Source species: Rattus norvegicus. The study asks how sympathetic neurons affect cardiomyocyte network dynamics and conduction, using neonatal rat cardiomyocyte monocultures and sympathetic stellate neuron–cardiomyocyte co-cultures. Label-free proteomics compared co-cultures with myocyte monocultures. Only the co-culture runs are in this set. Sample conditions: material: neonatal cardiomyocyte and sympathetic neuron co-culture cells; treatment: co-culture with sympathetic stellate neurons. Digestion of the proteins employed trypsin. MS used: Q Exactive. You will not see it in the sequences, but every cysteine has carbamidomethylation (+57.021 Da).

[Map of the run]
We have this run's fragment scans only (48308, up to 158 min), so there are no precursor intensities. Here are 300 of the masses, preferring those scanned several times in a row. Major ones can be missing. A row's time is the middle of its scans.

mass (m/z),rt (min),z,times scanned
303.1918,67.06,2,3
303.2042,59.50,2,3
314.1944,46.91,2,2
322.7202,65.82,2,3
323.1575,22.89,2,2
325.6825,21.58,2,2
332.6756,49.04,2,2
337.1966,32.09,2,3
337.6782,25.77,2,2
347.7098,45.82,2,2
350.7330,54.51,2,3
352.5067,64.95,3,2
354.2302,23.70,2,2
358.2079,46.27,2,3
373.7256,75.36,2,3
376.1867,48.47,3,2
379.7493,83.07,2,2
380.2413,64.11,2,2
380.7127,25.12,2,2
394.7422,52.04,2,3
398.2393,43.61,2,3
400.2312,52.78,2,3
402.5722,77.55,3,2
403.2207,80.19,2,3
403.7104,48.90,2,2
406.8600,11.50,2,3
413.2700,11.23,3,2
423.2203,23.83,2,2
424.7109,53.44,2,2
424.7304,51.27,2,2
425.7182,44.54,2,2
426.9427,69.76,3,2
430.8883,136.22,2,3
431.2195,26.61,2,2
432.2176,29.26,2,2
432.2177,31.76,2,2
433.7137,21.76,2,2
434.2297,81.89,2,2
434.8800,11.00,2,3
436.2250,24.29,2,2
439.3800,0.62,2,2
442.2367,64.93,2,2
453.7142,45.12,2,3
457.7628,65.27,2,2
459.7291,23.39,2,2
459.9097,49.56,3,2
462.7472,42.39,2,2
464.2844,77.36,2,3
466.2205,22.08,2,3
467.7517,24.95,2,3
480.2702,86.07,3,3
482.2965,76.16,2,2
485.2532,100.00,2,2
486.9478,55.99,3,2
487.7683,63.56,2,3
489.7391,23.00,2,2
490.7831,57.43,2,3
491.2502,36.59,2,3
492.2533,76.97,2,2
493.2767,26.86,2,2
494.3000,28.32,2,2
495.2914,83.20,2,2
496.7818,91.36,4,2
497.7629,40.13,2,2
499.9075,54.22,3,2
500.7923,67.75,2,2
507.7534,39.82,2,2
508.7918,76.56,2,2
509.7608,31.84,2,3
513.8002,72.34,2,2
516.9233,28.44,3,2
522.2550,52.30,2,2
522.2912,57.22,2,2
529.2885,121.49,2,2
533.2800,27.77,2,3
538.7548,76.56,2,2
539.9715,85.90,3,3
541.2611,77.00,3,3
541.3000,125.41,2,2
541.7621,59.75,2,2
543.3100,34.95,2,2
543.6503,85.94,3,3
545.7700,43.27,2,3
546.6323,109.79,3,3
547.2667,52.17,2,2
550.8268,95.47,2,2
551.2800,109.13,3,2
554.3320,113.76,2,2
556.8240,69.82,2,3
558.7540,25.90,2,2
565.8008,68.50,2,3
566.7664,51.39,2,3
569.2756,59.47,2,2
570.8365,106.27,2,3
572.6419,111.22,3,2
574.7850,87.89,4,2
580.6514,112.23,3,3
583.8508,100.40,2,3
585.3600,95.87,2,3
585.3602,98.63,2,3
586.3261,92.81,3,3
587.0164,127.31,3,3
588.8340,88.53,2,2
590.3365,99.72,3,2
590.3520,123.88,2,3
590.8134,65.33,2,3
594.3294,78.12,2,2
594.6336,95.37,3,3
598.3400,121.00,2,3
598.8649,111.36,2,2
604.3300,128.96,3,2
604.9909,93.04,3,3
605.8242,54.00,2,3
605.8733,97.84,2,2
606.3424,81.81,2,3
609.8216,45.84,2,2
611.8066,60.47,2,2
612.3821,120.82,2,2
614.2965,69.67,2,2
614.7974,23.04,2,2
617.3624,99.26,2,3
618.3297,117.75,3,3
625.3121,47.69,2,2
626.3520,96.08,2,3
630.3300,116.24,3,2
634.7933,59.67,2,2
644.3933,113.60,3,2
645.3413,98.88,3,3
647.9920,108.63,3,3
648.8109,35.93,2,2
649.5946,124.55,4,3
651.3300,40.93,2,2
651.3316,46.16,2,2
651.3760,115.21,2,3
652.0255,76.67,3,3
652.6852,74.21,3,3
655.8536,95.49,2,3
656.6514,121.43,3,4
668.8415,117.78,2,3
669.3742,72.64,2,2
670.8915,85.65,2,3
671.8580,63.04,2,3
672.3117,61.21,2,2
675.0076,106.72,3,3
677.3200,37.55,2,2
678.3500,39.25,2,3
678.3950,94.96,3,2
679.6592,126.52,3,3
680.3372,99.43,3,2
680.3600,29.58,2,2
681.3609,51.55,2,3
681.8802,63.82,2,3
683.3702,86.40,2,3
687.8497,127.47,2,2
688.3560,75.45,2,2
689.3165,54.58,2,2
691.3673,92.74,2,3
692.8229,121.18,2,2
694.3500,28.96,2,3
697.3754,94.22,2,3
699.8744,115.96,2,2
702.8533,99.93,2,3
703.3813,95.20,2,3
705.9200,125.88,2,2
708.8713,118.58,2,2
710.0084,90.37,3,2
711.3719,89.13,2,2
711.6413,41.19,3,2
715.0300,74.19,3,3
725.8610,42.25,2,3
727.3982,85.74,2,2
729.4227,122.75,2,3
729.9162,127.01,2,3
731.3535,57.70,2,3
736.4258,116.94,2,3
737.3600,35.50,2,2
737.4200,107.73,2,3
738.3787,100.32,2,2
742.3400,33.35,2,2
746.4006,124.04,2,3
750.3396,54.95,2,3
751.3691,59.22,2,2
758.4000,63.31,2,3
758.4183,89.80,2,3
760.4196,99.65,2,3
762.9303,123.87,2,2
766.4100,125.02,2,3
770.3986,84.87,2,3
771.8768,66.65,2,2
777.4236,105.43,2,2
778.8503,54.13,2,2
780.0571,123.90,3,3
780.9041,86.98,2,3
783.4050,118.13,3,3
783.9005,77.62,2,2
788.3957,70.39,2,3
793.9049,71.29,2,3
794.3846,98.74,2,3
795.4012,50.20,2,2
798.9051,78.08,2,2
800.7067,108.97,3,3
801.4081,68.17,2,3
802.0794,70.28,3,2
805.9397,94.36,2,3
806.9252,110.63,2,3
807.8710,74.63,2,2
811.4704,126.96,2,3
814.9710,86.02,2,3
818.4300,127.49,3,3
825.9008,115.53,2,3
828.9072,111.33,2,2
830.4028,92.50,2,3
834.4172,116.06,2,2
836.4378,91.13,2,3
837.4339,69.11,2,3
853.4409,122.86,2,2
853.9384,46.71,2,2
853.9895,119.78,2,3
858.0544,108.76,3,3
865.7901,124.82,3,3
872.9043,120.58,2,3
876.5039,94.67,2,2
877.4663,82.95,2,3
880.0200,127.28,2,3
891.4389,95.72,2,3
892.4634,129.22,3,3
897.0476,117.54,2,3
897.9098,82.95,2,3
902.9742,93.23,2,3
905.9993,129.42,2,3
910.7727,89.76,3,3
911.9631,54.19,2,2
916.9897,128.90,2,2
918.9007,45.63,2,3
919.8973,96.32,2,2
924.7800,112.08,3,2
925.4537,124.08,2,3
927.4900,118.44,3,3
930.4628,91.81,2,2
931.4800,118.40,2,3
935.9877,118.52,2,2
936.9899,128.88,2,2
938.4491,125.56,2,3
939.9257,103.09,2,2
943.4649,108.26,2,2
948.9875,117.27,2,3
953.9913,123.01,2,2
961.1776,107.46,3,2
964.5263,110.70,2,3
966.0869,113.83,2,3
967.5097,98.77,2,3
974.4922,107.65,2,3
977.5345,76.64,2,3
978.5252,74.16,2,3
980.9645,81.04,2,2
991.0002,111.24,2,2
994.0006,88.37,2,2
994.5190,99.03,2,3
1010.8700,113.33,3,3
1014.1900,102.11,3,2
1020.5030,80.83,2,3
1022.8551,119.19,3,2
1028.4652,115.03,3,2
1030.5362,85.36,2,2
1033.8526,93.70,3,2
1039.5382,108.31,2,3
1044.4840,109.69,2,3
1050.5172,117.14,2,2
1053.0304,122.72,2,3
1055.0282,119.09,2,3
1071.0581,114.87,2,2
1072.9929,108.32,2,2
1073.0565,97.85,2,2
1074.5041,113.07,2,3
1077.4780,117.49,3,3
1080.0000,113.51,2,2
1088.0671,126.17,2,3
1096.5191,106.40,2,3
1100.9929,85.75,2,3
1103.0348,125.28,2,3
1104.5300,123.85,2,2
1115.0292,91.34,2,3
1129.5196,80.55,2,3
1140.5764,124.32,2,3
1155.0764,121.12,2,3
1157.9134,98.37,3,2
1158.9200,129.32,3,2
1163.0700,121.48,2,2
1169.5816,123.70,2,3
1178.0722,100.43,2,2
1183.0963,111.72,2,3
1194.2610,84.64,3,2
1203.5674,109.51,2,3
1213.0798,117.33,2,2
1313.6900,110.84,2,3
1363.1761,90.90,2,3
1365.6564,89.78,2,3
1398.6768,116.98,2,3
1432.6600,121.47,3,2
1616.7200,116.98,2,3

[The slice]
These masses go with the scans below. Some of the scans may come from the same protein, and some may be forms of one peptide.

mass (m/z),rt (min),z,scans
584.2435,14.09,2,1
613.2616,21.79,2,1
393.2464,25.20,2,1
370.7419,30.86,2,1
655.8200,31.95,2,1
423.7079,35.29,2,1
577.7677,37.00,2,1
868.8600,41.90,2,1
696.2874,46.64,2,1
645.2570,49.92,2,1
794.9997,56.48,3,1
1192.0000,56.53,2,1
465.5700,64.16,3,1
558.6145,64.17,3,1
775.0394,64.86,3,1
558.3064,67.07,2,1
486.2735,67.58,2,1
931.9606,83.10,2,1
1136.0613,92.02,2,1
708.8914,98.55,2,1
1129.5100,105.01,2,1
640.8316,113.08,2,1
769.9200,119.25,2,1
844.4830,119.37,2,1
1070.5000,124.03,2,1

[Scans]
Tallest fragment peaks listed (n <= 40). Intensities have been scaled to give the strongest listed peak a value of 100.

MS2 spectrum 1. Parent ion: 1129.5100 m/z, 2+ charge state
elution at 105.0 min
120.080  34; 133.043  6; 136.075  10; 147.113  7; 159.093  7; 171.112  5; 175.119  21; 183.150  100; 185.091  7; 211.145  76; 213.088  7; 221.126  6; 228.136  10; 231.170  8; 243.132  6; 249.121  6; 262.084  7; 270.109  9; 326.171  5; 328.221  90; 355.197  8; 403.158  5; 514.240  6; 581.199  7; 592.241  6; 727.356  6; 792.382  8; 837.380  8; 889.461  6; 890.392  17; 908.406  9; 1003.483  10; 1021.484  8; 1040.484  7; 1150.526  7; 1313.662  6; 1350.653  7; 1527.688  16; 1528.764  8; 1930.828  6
Assignments: 231.170 (y2 +IV), 328.221 (y3 +P), 837.380 (b9), 908.406 (b10 +A), 1021.484 (b11 +I), 1150.526 (b12 +E), 1930.828 (b19), 592.241 (b7-H2O), 890.392 (b10-H2O), 1003.483 (b11-H2O), 270.109 (internal-GDP), 326.171 (internal-DPI), 120.080 (imm. F), 133.043 (imm. C(cam)), 136.075 (imm. Y)
Proposed sequence: GGTGSSYNLAIEEACTFGDPIV
Conf.: fairly high
Other candidates: -

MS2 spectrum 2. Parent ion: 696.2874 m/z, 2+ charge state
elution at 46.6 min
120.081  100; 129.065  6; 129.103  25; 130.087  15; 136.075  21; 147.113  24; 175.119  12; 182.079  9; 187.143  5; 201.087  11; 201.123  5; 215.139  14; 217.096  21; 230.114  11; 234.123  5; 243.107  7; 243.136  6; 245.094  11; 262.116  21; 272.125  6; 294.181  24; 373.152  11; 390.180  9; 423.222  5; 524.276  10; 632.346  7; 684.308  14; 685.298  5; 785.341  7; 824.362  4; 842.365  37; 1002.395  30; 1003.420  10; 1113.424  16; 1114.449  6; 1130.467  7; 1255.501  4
Assignments: 147.113 (y1 +K), 294.181 (y2 +F), 423.222 (y3 +E), 524.276 (y4 +T), 684.308 (y5 +C), 785.341 (y6 +T), 842.365 (y7 +G), 1002.395 (y8 +C), 1130.467 (y9 +Q), 262.116 (b2 +FN), 390.180 (b3 +Q), 129.103 (y1-H2O), 130.087 (y1-NH3), 824.362 (y7-H2O), 1113.424 (y9-NH3), 245.094 (b2-NH3), 373.152 (b3-NH3), 234.123 (a2), 243.107 (internal-NQ), 120.081 (imm. F)
Proposed sequence: FNQCGTCTEFK
Conf.: high
Other candidates: -

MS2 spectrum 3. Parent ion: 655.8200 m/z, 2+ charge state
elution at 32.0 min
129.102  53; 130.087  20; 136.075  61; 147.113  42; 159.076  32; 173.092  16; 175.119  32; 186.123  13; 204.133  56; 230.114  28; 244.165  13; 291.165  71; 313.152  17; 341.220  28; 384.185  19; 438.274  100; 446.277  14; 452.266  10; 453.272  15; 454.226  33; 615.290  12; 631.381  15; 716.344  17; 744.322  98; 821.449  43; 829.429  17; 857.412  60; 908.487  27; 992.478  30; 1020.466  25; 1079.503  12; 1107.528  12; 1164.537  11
Assignments: 147.113 (y1 +K), 204.133 (y2 +G), 291.165 (y3 +S), 454.226 (y4 +Y), 615.290 (b5), 744.322 (b6 +E), 857.412 (b7 +I), 1020.466 (b8 +Y), 1107.528 (b9 +S), 1164.537 (b10 +G), 129.102 (y1-H2O), 130.087 (y1-NH3), 186.123 (y2-H2O), 992.478 (a8), 1079.503 (a9), 136.075 (imm. Y)
Proposed sequence: RENTNEIYSGK
Conf.: high
Other candidates: -

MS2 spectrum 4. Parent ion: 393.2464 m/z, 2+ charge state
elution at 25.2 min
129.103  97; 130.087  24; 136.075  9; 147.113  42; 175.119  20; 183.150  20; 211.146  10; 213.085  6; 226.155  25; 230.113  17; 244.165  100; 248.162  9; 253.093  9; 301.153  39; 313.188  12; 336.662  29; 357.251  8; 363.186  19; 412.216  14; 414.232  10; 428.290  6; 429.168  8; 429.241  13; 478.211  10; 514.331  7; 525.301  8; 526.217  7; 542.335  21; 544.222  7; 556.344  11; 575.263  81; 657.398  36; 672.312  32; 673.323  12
Assignments: 147.113 (y1 +K), 244.165 (y2 +P), 357.251 (y3 +L), 428.290 (y4 +A), 556.344 (y5 +Q), 657.398 (y6 +T), 429.241 (b4), 542.335 (b5 +L), 129.103 (y1-H2O), 130.087 (y1-NH3), 226.155 (y2-H2O), 412.216 (b4-NH3), 525.301 (b5-NH3), 301.153 (internal-TQA), 313.188 (internal-QAL)
Proposed sequence: KTQALPK
Conf.: high
Other candidates: -

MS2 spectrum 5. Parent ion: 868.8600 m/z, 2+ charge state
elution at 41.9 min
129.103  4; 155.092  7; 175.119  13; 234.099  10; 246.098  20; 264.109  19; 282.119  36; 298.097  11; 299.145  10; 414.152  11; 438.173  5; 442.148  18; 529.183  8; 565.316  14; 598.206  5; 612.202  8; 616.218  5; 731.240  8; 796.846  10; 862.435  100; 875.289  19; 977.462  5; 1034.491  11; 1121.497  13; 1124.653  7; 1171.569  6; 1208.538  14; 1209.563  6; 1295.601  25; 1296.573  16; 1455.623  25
Assignments: 175.119 (y1 +R), 565.316 (y4 +YNL), 862.435 (y7 +PAE), 977.462 (y8 +D), 1034.491 (y9 +G), 1208.538 (y11 +SS), 1295.601 (y12 +S), 1455.623 (y13 +C), 796.846 (y14 2+ +H), 282.119 (b3 +GSH), 442.148 (b4 +C), 529.183 (b5 +S), 616.218 (b6 +S), 875.289 (b9 +SGD), 264.109 (b3-H2O), 598.206 (b6-H2O), 414.152 (a4), 298.097 (internal-HC)
Proposed sequence: GSHCSSSGDPAEYNLR
Conf.: fairly high
Other candidates: -

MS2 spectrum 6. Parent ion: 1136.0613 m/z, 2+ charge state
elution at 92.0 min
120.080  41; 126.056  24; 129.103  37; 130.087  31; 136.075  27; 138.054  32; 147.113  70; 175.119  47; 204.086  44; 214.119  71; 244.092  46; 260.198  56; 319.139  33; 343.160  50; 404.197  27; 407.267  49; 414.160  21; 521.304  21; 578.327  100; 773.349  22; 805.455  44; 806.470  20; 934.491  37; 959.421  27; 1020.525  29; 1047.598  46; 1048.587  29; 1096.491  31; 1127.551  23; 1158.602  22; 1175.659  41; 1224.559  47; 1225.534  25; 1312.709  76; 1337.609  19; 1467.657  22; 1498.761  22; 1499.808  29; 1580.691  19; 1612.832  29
Assignments: 147.113 (y1 +K), 260.198 (y2 +I), 407.267 (y3 +F), 521.304 (y4 +N), 578.327 (y5 +G), 805.455 (y7 +NI), 934.491 (y8 +E), 1047.598 (y9 +L), 1175.659 (y10 +Q), 1312.709 (y11 +H), 1498.761 (y12 +W), 1612.832 (y13 +N), 214.119 (b2 +VN), 343.160 (b3 +E), 773.349 (b7), 959.421 (b8 +W), 1096.491 (b9 +H), 1224.559 (b10 +Q), 1337.609 (b11 +L), 1580.691 (b13 +EN), 129.103 (y1-H2O), 130.087 (y1-NH3), 1158.602 (y10-NH3), 1127.551 (precursor-NH3 2+), 244.092 (internal-NE), 319.139 (internal-GNF), 120.080 (imm. F)
Proposed sequence: VNESTQNWHQLENIGNFIK
Conf.: high
Other candidates: -

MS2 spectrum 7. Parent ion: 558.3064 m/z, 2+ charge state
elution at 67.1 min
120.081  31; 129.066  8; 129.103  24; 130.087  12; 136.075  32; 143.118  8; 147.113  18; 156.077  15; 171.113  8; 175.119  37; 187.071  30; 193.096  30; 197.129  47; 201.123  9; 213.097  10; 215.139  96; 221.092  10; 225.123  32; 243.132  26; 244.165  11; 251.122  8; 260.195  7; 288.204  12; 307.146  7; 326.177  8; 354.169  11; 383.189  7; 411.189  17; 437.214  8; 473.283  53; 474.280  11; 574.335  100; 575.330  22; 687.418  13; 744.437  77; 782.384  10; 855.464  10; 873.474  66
Assignments: 175.119 (y1 +R), 288.204 (y2 +L), 473.283 (y4 +GQ), 574.335 (y5 +T), 687.418 (y6 +L), 744.437 (y7 +G), 873.474 (y8 +E), 243.132 (b2 +EL), 855.464 (y8-H2O), 225.123 (b2-H2O), 354.169 (b3-H2O), 411.189 (b4-H2O), 215.139 (a2), 143.118 (internal-GL-CO), 171.113 (internal-GL), 187.071 (internal-EG)
Proposed sequence: ELEGLTGQLR
Conf.: high
Other candidates: -

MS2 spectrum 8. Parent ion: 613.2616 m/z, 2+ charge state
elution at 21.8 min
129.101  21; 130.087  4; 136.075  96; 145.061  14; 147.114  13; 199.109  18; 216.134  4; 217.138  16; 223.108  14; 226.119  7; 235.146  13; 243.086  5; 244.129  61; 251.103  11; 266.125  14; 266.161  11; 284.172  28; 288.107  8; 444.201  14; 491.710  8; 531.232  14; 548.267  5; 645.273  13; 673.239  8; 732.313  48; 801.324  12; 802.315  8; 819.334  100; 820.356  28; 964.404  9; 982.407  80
Assignments: 147.114 (y1 +K), 284.172 (y2 +H), 444.201 (y3 +C), 531.232 (y4 +S), 645.273 (y5 +N), 732.313 (y6 +S), 819.334 (y7 +S), 982.407 (y8 +Y), 491.710 (y8 2+), 145.061 (b2 +SG), 244.129 (b3 +V), 129.101 (y1-H2O), 130.087 (y1-NH3), 266.161 (y2-H2O), 801.324 (y7-H2O), 802.315 (y7-NH3), 964.404 (y8-H2O), 226.119 (b3-H2O), 216.134 (a3), 223.108 (internal-YS-CO), 251.103 (internal-YS), 136.075 (imm. Y)
Proposed sequence: SGVYSSNSCHK
Conf.: fairly high
Other candidates: -

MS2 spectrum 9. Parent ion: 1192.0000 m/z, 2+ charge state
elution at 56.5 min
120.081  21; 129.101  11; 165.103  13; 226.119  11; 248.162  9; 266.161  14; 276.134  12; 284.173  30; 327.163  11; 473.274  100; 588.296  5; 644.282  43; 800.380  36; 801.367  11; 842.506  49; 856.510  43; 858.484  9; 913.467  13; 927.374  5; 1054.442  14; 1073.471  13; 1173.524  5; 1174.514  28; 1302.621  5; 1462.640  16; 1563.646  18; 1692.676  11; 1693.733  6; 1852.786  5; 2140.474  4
Assignments: 284.173 (y2 +HK), 644.282 (y5 +CAE), 800.380 (y7 +GV), 913.467 (y8 +L), 1073.471 (y9 +C), 1174.514 (y10 +T), 1462.640 (y12 +CQ), 1563.646 (y13 +T), 1054.442 (y18 2+), 276.134 (b2 +FQ), 129.101 (y1-H2O), 266.161 (y2-H2O), 120.081 (imm. F)
Proposed sequence: FQGPTCETCQTCLGVCAEHK
Conf.: fairly high
Other candidates: -

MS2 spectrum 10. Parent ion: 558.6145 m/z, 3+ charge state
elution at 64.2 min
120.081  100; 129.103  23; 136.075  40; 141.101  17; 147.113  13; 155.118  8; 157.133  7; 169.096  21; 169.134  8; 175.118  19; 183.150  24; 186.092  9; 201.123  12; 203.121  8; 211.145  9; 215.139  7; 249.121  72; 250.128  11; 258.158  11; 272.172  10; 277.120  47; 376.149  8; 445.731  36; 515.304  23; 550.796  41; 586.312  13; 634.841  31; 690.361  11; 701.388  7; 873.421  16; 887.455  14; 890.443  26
Assignments: 175.118 (y1 +R), 272.172 (y2 +P), 515.304 (y4 +SR), 258.158 (y4 2+), 890.443 (y7 +PYD), 445.731 (y7 2+), 550.796 (y9 2+ +PL), 586.312 (y10 2+ +A), 634.841 (y11 2+ +P), 277.120 (b2 +FE), 873.421 (y7-NH3), 690.361 (y12-H2O 2+), 249.121 (a2), 141.101 (internal-PA-CO), 169.096 (internal-PA), 183.150 (internal-PL-CO), 211.145 (internal-PL), 376.149 (internal-PYD), 120.081 (imm. F), 136.075 (imm. Y)
Proposed sequence: FEEPAPLPYDSRPR
Conf.: high
Other candidates: -

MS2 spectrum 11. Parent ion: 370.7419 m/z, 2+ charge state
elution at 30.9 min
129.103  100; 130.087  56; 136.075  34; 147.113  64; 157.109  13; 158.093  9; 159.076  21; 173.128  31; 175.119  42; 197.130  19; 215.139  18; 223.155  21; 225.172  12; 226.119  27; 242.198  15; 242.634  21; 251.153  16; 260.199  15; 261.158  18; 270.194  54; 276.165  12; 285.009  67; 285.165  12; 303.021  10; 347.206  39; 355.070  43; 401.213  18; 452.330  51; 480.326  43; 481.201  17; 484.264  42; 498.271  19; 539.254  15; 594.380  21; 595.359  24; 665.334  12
Assignments: 147.113 (y1 +K), 261.158 (y3 +GG), 270.194 (b2 +RL), 480.326 (b4 +LP), 594.380 (b6 +GG), 129.103 (y1-H2O), 130.087 (y1-NH3), 242.198 (a2)
Proposed sequence: RLLPGGK
Conf.: very low
Other candidates: PRIIGGK [very low]

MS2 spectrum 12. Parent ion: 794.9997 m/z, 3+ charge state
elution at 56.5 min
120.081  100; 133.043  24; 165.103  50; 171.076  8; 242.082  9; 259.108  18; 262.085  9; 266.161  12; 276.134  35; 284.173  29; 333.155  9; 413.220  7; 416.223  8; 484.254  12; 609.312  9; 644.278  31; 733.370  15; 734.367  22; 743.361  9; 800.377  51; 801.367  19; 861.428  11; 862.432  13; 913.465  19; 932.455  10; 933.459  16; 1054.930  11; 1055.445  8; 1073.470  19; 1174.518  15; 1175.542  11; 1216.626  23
Same neutral mass as scan 9, at another charge and at about the same time. Recurring here: scan 9's b2, y2, y5, y7, y8, y9 and y10.
Assignments: 284.173 (y2 +HK), 413.220 (y3 +E), 484.254 (y4 +A), 644.278 (y5 +C), 743.361 (y6 +V), 800.377 (y7 +G), 913.465 (y8 +L), 1073.470 (y9 +C), 1174.518 (y10 +T), 276.134 (b2 +FQ), 333.155 (b3 +G), 266.161 (y2-H2O), 259.108 (b2-NH3), 262.085 (internal-TC), 120.081 (imm. F), 133.043 (imm. C(cam))
Proposed sequence: FQGPTCETCQTCLGVCAEHK
Conf.: high
Other candidates: -

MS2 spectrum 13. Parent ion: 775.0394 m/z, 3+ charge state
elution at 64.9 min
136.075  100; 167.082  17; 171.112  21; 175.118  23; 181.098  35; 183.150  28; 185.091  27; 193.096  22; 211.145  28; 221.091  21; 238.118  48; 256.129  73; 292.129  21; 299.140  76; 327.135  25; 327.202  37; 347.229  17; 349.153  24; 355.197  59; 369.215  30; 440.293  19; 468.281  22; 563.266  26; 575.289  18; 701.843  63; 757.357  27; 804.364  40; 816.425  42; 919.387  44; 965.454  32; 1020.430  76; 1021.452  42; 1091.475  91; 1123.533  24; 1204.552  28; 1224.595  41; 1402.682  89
Assignments: none made
Proposed sequence: none found

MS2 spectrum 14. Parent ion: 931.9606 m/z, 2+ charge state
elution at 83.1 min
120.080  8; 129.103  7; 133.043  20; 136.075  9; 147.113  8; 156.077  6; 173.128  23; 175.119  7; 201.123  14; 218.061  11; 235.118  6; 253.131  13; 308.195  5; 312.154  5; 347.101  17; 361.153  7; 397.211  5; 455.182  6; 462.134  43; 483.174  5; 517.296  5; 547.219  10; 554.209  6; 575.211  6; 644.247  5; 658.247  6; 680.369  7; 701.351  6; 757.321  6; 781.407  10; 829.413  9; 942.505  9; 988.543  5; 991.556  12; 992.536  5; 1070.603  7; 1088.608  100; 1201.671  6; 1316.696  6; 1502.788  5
Assignments: 147.113 (y1 +K), 517.296 (y4 +EQL), 680.369 (y5 +Y), 781.407 (y6 +T), 991.556 (y8 +PL), 1088.608 (y9 +P), 1201.671 (y10 +L), 1316.696 (y11 +D), 1502.788 (y13 +GE), 201.123 (b2 +TV), 361.153 (b3 +C), 547.219 (b5 +GE), 129.103 (y1-H2O), 1070.603 (y9-H2O), 644.247 (b6-H2O), 757.321 (b7-H2O), 173.128 (a2), 218.061 (internal-CG), 308.195 (internal-LPP), 347.101 (internal-CGE), 701.351 (internal-PPLTYE), 133.043 (imm. C(cam)), 136.075 (imm. Y)
Proposed sequence: TVCGEDLPPLTYEQLK
Conf.: high
Other candidates: -

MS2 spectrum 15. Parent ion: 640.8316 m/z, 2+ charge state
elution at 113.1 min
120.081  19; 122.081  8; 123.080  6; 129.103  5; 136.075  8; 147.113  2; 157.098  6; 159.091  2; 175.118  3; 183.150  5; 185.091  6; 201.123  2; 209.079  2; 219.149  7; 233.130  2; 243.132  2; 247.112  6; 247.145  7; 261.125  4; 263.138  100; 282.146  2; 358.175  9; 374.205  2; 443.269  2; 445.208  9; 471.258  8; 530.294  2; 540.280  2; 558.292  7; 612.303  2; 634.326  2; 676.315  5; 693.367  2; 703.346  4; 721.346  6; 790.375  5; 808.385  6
Assignments: 263.138 (y2 +PF), 185.091 (b2 +SP), 282.146 (b3 +P), 445.208 (b4 +Y), 558.292 (b5 +I), 721.346 (b6 +Y), 808.385 (b7 +S), 540.280 (b5-H2O), 703.346 (b6-H2O), 790.375 (b7-H2O), 157.098 (a2), 530.294 (a5), 233.130 (internal-PY-CO), 261.125 (internal-PY), 358.175 (internal-PPY), 374.205 (internal-PYI), 471.258 (internal-PPYI), 634.326 (internal-PPYIY), 120.081 (imm. F), 136.075 (imm. Y)
Proposed sequence: SPPYIYSPIPF
Conf.: high
Other candidates: -

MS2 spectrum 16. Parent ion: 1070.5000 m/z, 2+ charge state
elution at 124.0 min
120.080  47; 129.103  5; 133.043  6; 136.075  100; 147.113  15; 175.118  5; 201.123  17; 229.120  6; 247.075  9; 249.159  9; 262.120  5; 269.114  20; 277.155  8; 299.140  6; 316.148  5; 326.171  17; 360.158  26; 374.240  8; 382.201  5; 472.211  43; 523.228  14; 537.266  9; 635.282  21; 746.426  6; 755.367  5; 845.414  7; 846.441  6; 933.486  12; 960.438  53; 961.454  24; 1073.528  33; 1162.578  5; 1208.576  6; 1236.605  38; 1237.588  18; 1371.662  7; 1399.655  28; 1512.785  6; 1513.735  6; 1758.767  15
Assignments: 269.114 (y2 +SY), 382.201 (y3 +L), 472.211 (b4), 635.282 (b5 +Y), 845.414 (b7 +PI), 960.438 (b8 +D), 1073.528 (b9 +L), 537.266 (b9 2+), 1236.605 (b10 +Y), 1399.655 (b11 +Y), 1371.662 (a11), 201.123 (internal-LS), 229.120 (internal-ID), 247.075 (internal-MD), 249.159 (internal-LY-CO), 277.155 (internal-LY), 316.148 (internal-DLS), 326.171 (internal-PID), 360.158 (internal-LMD), 136.075 (imm. Y)
Proposed sequence: RAEDYPIDLYYLMDLSY
Conf.: high
Other candidates: -

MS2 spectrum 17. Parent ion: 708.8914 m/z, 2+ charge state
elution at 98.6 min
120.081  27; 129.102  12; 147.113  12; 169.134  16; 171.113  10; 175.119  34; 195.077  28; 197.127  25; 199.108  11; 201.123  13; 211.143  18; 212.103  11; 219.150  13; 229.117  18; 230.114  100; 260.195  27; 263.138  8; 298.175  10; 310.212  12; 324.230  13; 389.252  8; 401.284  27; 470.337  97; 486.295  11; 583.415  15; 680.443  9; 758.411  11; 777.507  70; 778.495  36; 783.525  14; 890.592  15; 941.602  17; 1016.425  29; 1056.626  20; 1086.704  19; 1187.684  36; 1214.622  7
Assignments: 147.113 (y1 +K), 260.195 (y2 +L), 470.337 (y4 +PI), 583.415 (y5 +L), 783.525 (y7 +SL), 941.602 (y9 +GT), 1056.626 (y10 +D), 1187.684 (y11 +M), 230.114 (b2 +TQ), 129.102 (y1-H2O), 212.103 (b2-H2O), 201.123 (internal-SL), 211.143 (internal-LP), 324.230 (internal-LLP)
Proposed sequence: TQMDGTSLLPILK
Conf.: high
Other candidates: -

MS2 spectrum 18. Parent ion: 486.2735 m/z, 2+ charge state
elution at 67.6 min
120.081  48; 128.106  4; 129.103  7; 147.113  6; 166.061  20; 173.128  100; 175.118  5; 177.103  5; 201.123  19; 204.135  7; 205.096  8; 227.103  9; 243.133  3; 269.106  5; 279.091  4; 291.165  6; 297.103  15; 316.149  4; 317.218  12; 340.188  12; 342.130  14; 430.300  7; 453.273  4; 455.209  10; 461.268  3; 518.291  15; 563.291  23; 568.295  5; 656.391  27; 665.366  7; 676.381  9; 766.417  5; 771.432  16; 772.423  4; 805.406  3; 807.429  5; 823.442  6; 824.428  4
Assignments: 147.113 (y1 +K), 204.135 (y2 +G), 317.218 (y3 +L), 430.300 (y4 +L), 656.391 (y6 +PE), 771.432 (y7 +D), 201.123 (b2 +SI), 316.149 (b3 +D), 129.103 (y1-H2O), 807.429 (b8-H2O), 173.128 (a2), 227.103 (internal-PE), 243.133 (internal-EL), 340.188 (internal-PEL), 342.130 (internal-DPE), 455.209 (internal-IDPE)
Proposed sequence: SIDPELLGK
Conf.: high
Other candidates: -

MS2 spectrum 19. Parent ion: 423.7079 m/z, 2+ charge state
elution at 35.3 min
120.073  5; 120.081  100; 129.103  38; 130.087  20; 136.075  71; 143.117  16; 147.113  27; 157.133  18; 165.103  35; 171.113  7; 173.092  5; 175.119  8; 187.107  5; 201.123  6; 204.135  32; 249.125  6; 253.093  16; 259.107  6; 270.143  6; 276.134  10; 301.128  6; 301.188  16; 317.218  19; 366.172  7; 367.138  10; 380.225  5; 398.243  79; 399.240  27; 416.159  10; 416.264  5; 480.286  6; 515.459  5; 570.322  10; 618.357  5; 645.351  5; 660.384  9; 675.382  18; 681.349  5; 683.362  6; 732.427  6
Assignments: 147.113 (y1 +K), 204.135 (y2 +G), 276.134 (b2 +KM(ox)), 129.103 (y1-H2O), 130.087 (y1-NH3), 187.107 (y2-NH3), 259.107 (b2-NH3)
Proposed sequence: KM(ox)ETHGK
Conf.: fairly high
Other candidates: -

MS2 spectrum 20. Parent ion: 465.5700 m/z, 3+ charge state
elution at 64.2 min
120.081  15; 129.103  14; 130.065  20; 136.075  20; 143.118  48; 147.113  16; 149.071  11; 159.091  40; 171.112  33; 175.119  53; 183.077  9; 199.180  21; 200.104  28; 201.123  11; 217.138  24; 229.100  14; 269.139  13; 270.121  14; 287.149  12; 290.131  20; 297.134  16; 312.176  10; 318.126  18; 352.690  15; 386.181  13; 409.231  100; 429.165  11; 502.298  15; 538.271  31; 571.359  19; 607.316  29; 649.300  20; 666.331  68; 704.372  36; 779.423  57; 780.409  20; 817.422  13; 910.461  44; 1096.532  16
Assignments: 175.119 (y1 +R), 312.176 (y2 +H), 409.231 (y3 +P), 538.271 (y4 +E), 666.331 (y5 +Q), 779.423 (y6 +I), 910.461 (y7 +M), 1096.532 (y8 +W), 171.112 (b2 +VA), 649.300 (y5-NH3), 143.118 (a2), 200.104 (internal-AQ), 290.131 (internal-WM-CO), 318.126 (internal-WM), 386.181 (internal-AQW), 159.091 (imm. W)
Proposed sequence: VAQWMIQEPHR
Conf.: high
Other candidates: -

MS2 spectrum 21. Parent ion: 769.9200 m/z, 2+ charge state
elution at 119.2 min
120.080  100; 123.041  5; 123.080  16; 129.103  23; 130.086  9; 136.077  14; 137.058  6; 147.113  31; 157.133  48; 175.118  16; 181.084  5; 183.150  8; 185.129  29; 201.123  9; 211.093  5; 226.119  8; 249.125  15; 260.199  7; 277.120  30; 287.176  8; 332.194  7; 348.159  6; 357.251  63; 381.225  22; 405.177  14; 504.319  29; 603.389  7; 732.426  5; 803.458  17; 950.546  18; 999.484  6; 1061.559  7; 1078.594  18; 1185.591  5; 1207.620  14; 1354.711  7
Assignments: 147.113 (y1 +K), 260.199 (y2 +L), 357.251 (y3 +P), 504.319 (y4 +F), 603.389 (y5 +V), 732.426 (y6 +E), 803.458 (y7 +A), 950.546 (y8 +F), 1078.594 (y9 +Q), 1207.620 (y10 +E), 1354.711 (y11 +F), 185.129 (b2 +AL), 332.194 (b3 +F), 129.103 (y1-H2O), 130.086 (y1-NH3), 1061.559 (y9-NH3), 157.133 (a2), 249.125 (internal-FE-CO), 277.120 (internal-FE), 348.159 (internal-FAE), 405.177 (internal-FEQ), 120.080 (imm. F)
Proposed sequence: ALFEQFAEVFPLK
Conf.: fairly high
Other candidates: -

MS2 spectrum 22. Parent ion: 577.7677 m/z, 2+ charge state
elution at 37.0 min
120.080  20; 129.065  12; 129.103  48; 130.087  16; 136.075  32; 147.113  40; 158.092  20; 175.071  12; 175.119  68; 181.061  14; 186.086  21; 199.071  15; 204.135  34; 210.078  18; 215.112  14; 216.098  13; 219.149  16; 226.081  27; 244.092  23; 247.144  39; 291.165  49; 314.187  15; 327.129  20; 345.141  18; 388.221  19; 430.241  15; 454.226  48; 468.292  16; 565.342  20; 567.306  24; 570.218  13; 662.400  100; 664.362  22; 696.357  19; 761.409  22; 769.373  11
Compared with scan 3, this peptide measures about 156.10 Da lighter. The peaks in common include that scan's y1, y2, y3 and y4.
Assignments: 147.113 (y1 +K), 204.135 (y2 +G), 291.165 (y3 +S), 454.226 (y4 +Y), 567.306 (y5 +I), 696.357 (y6 +E), 244.092 (b2 +EN), 345.141 (b3 +T), 129.103 (y1-H2O), 130.087 (y1-NH3), 226.081 (b2-H2O), 327.129 (b3-H2O), 570.218 (b5-H2O), 216.098 (a2), 136.075 (imm. Y)
Proposed sequence: ENTNEIYSGK
Conf.: high
Other candidates: -

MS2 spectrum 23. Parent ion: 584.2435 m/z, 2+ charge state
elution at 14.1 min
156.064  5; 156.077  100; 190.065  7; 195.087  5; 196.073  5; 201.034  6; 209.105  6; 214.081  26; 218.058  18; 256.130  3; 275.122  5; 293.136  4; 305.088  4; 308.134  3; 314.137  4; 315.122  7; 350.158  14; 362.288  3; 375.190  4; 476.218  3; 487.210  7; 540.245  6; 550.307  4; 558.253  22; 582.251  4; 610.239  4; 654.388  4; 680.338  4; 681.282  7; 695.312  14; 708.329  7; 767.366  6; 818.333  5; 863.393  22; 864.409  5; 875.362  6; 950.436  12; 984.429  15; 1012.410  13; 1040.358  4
Assignments: 156.077 (y1 +H), 293.136 (y2 +H), 350.158 (y3 +G), 487.210 (y4 +H), 558.253 (y5 +A), 695.312 (y6 +H), 863.393 (y8 +PA), 950.436 (y9 +S), 218.058 (b2 +GC), 305.088 (b3 +S), 610.239 (b6 +PAH), 681.282 (b7 +A), 818.333 (b8 +H), 875.362 (b9 +G), 1012.410 (b10 +H), 275.122 (y2-H2O), 190.065 (a2), 195.087 (internal-HG), 209.105 (internal-AH), 256.130 (internal-SPA)
Proposed sequence: GCSPAHAHGHH
Conf.: high
Other candidates: -

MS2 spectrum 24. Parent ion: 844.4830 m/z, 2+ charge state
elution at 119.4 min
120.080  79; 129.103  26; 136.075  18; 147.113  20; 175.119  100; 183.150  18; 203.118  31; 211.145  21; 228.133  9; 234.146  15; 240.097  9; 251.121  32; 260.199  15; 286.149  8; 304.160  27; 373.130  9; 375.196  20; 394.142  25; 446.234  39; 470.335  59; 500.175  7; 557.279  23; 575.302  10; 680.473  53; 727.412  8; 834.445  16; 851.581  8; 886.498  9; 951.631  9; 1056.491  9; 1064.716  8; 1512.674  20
Assignments: 147.113 (y1 +K), 260.199 (y2 +I), 470.335 (y4 +PL), 680.473 (y6 +PL), 951.631 (y9 +TGL), 1064.716 (y10 +L), 394.142 (b3 +FMD), 129.103 (y1-H2O), 251.121 (a2), 120.080 (imm. F)
Proposed sequence: FMDASALTGLPLPLIK picked at isotope +1
Conf.: low
Other candidates: FMDASALTGIPLPLIK picked at isotope +1 [low]

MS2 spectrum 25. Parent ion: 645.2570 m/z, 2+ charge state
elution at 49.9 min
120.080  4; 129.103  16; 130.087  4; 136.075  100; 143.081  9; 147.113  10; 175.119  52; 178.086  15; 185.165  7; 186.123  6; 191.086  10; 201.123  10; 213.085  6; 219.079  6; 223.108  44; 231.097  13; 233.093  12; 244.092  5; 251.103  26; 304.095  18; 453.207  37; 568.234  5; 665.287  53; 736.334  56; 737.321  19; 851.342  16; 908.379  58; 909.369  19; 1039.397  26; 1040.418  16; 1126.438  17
Assignments: 175.119 (y1 +R), 453.207 (y3 +YD), 568.234 (y4 +D), 665.287 (y5 +P), 736.334 (y6 +A), 851.342 (y7 +D), 908.379 (y8 +G), 1039.397 (y9 +M), 1126.438 (y10 +S), 251.103 (b2 +YS), 233.093 (b2-H2O), 223.108 (a2), 191.086 (internal-SM-CO), 213.085 (internal-PD), 219.079 (internal-SM), 244.092 (internal-GDA), 304.095 (internal-MGD), 136.075 (imm. Y)
Proposed sequence: YSMGDAPDYDR
Conf.: high
Other candidates: -

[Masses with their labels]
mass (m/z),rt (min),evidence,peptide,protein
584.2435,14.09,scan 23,GCSPAHAHGHH,Atp5mpl
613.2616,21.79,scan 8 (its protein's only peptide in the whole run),SGVYSSNSCHK,Ctsh (rests on one peptide)
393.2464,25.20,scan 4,KTQALPK,Adk
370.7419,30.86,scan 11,RLLPGGK (only a guess),"a variant or close relative of Dennd2b, if the peptide is right"
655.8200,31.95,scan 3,RENTNEIYSGK,Itgb1
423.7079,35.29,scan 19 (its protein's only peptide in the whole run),KM(ox)ETHGK,Odf2l (rests on one peptide)
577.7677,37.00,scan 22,ENTNEIYSGK,Itgb1
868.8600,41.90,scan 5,GSHCSSSGDPAEYNLR,Lmna
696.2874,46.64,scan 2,FNQCGTCTEFK,Ctsz
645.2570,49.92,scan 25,YSMGDAPDYDR,Gstm2
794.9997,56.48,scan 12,FQGPTCETCQTCLGVCAEHK,Itgb1
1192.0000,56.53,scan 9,FQGPTCETCQTCLGVCAEHK,Itgb1
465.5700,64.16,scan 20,VAQWMIQEPHR,Adk
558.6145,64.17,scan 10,FEEPAPLPYDSRPR,Tjp1
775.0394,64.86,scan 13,unknown,-
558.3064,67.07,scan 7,ELEGLTGQLR,Golga2
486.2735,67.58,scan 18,SIDPELLGK,Gns
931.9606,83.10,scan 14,TVCGEDLPPLTYEQLK,Cyp51a1
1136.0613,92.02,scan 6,VNESTQNWHQLENIGNFIK,Cnn1
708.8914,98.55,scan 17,TQMDGTSLLPILK,Gns
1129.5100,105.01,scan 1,GGTGSSYNLAIEEACTFGDPIV,Ctsz
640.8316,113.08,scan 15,SPPYIYSPIPF,Cyp51a1
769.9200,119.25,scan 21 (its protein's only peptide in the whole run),ALFEQFAEVFPLK,Tmem35b (rests on one peptide)
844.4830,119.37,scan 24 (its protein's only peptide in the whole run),FMDASALTGLPLPLIK picked at isotope +1 (I or L uncertain),Cdk2 (rests on one peptide)
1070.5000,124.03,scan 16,RAEDYPIDLYYLMDLSY,Itgb1

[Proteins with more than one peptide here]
- Scans 1 and 2: 2 peptides of Cathepsin Z (Ctsz, Q9R1T3). These scans cover residues 169-179 and 285-306 of its 306 residues.
- Scans 3, 9, 12, 16 and 22: 4 peptides of Integrin beta-1 (Itgb1, P49134). These scans cover residues 137-153, 542-552 and 626-645 of its 799 residues.
- Scans 4 and 20: 2 peptides of Adenosine kinase (Adk, Q64640). These scans cover residues 88-98 and 263-269 of its 361 residues.
- Scans 14 and 15: 2 peptides of Lanosterol 14-alpha demethylase (Cyp51a1, Q64654). These scans cover residues 60-70 and 343-358 of its 503 residues.
- Scans 17 and 18: 2 peptides of N-acetylglucosamine-6-sulfatase (Gns, Q32KJ5). These scans cover residues 381-393 and 486-494 of its 544 residues.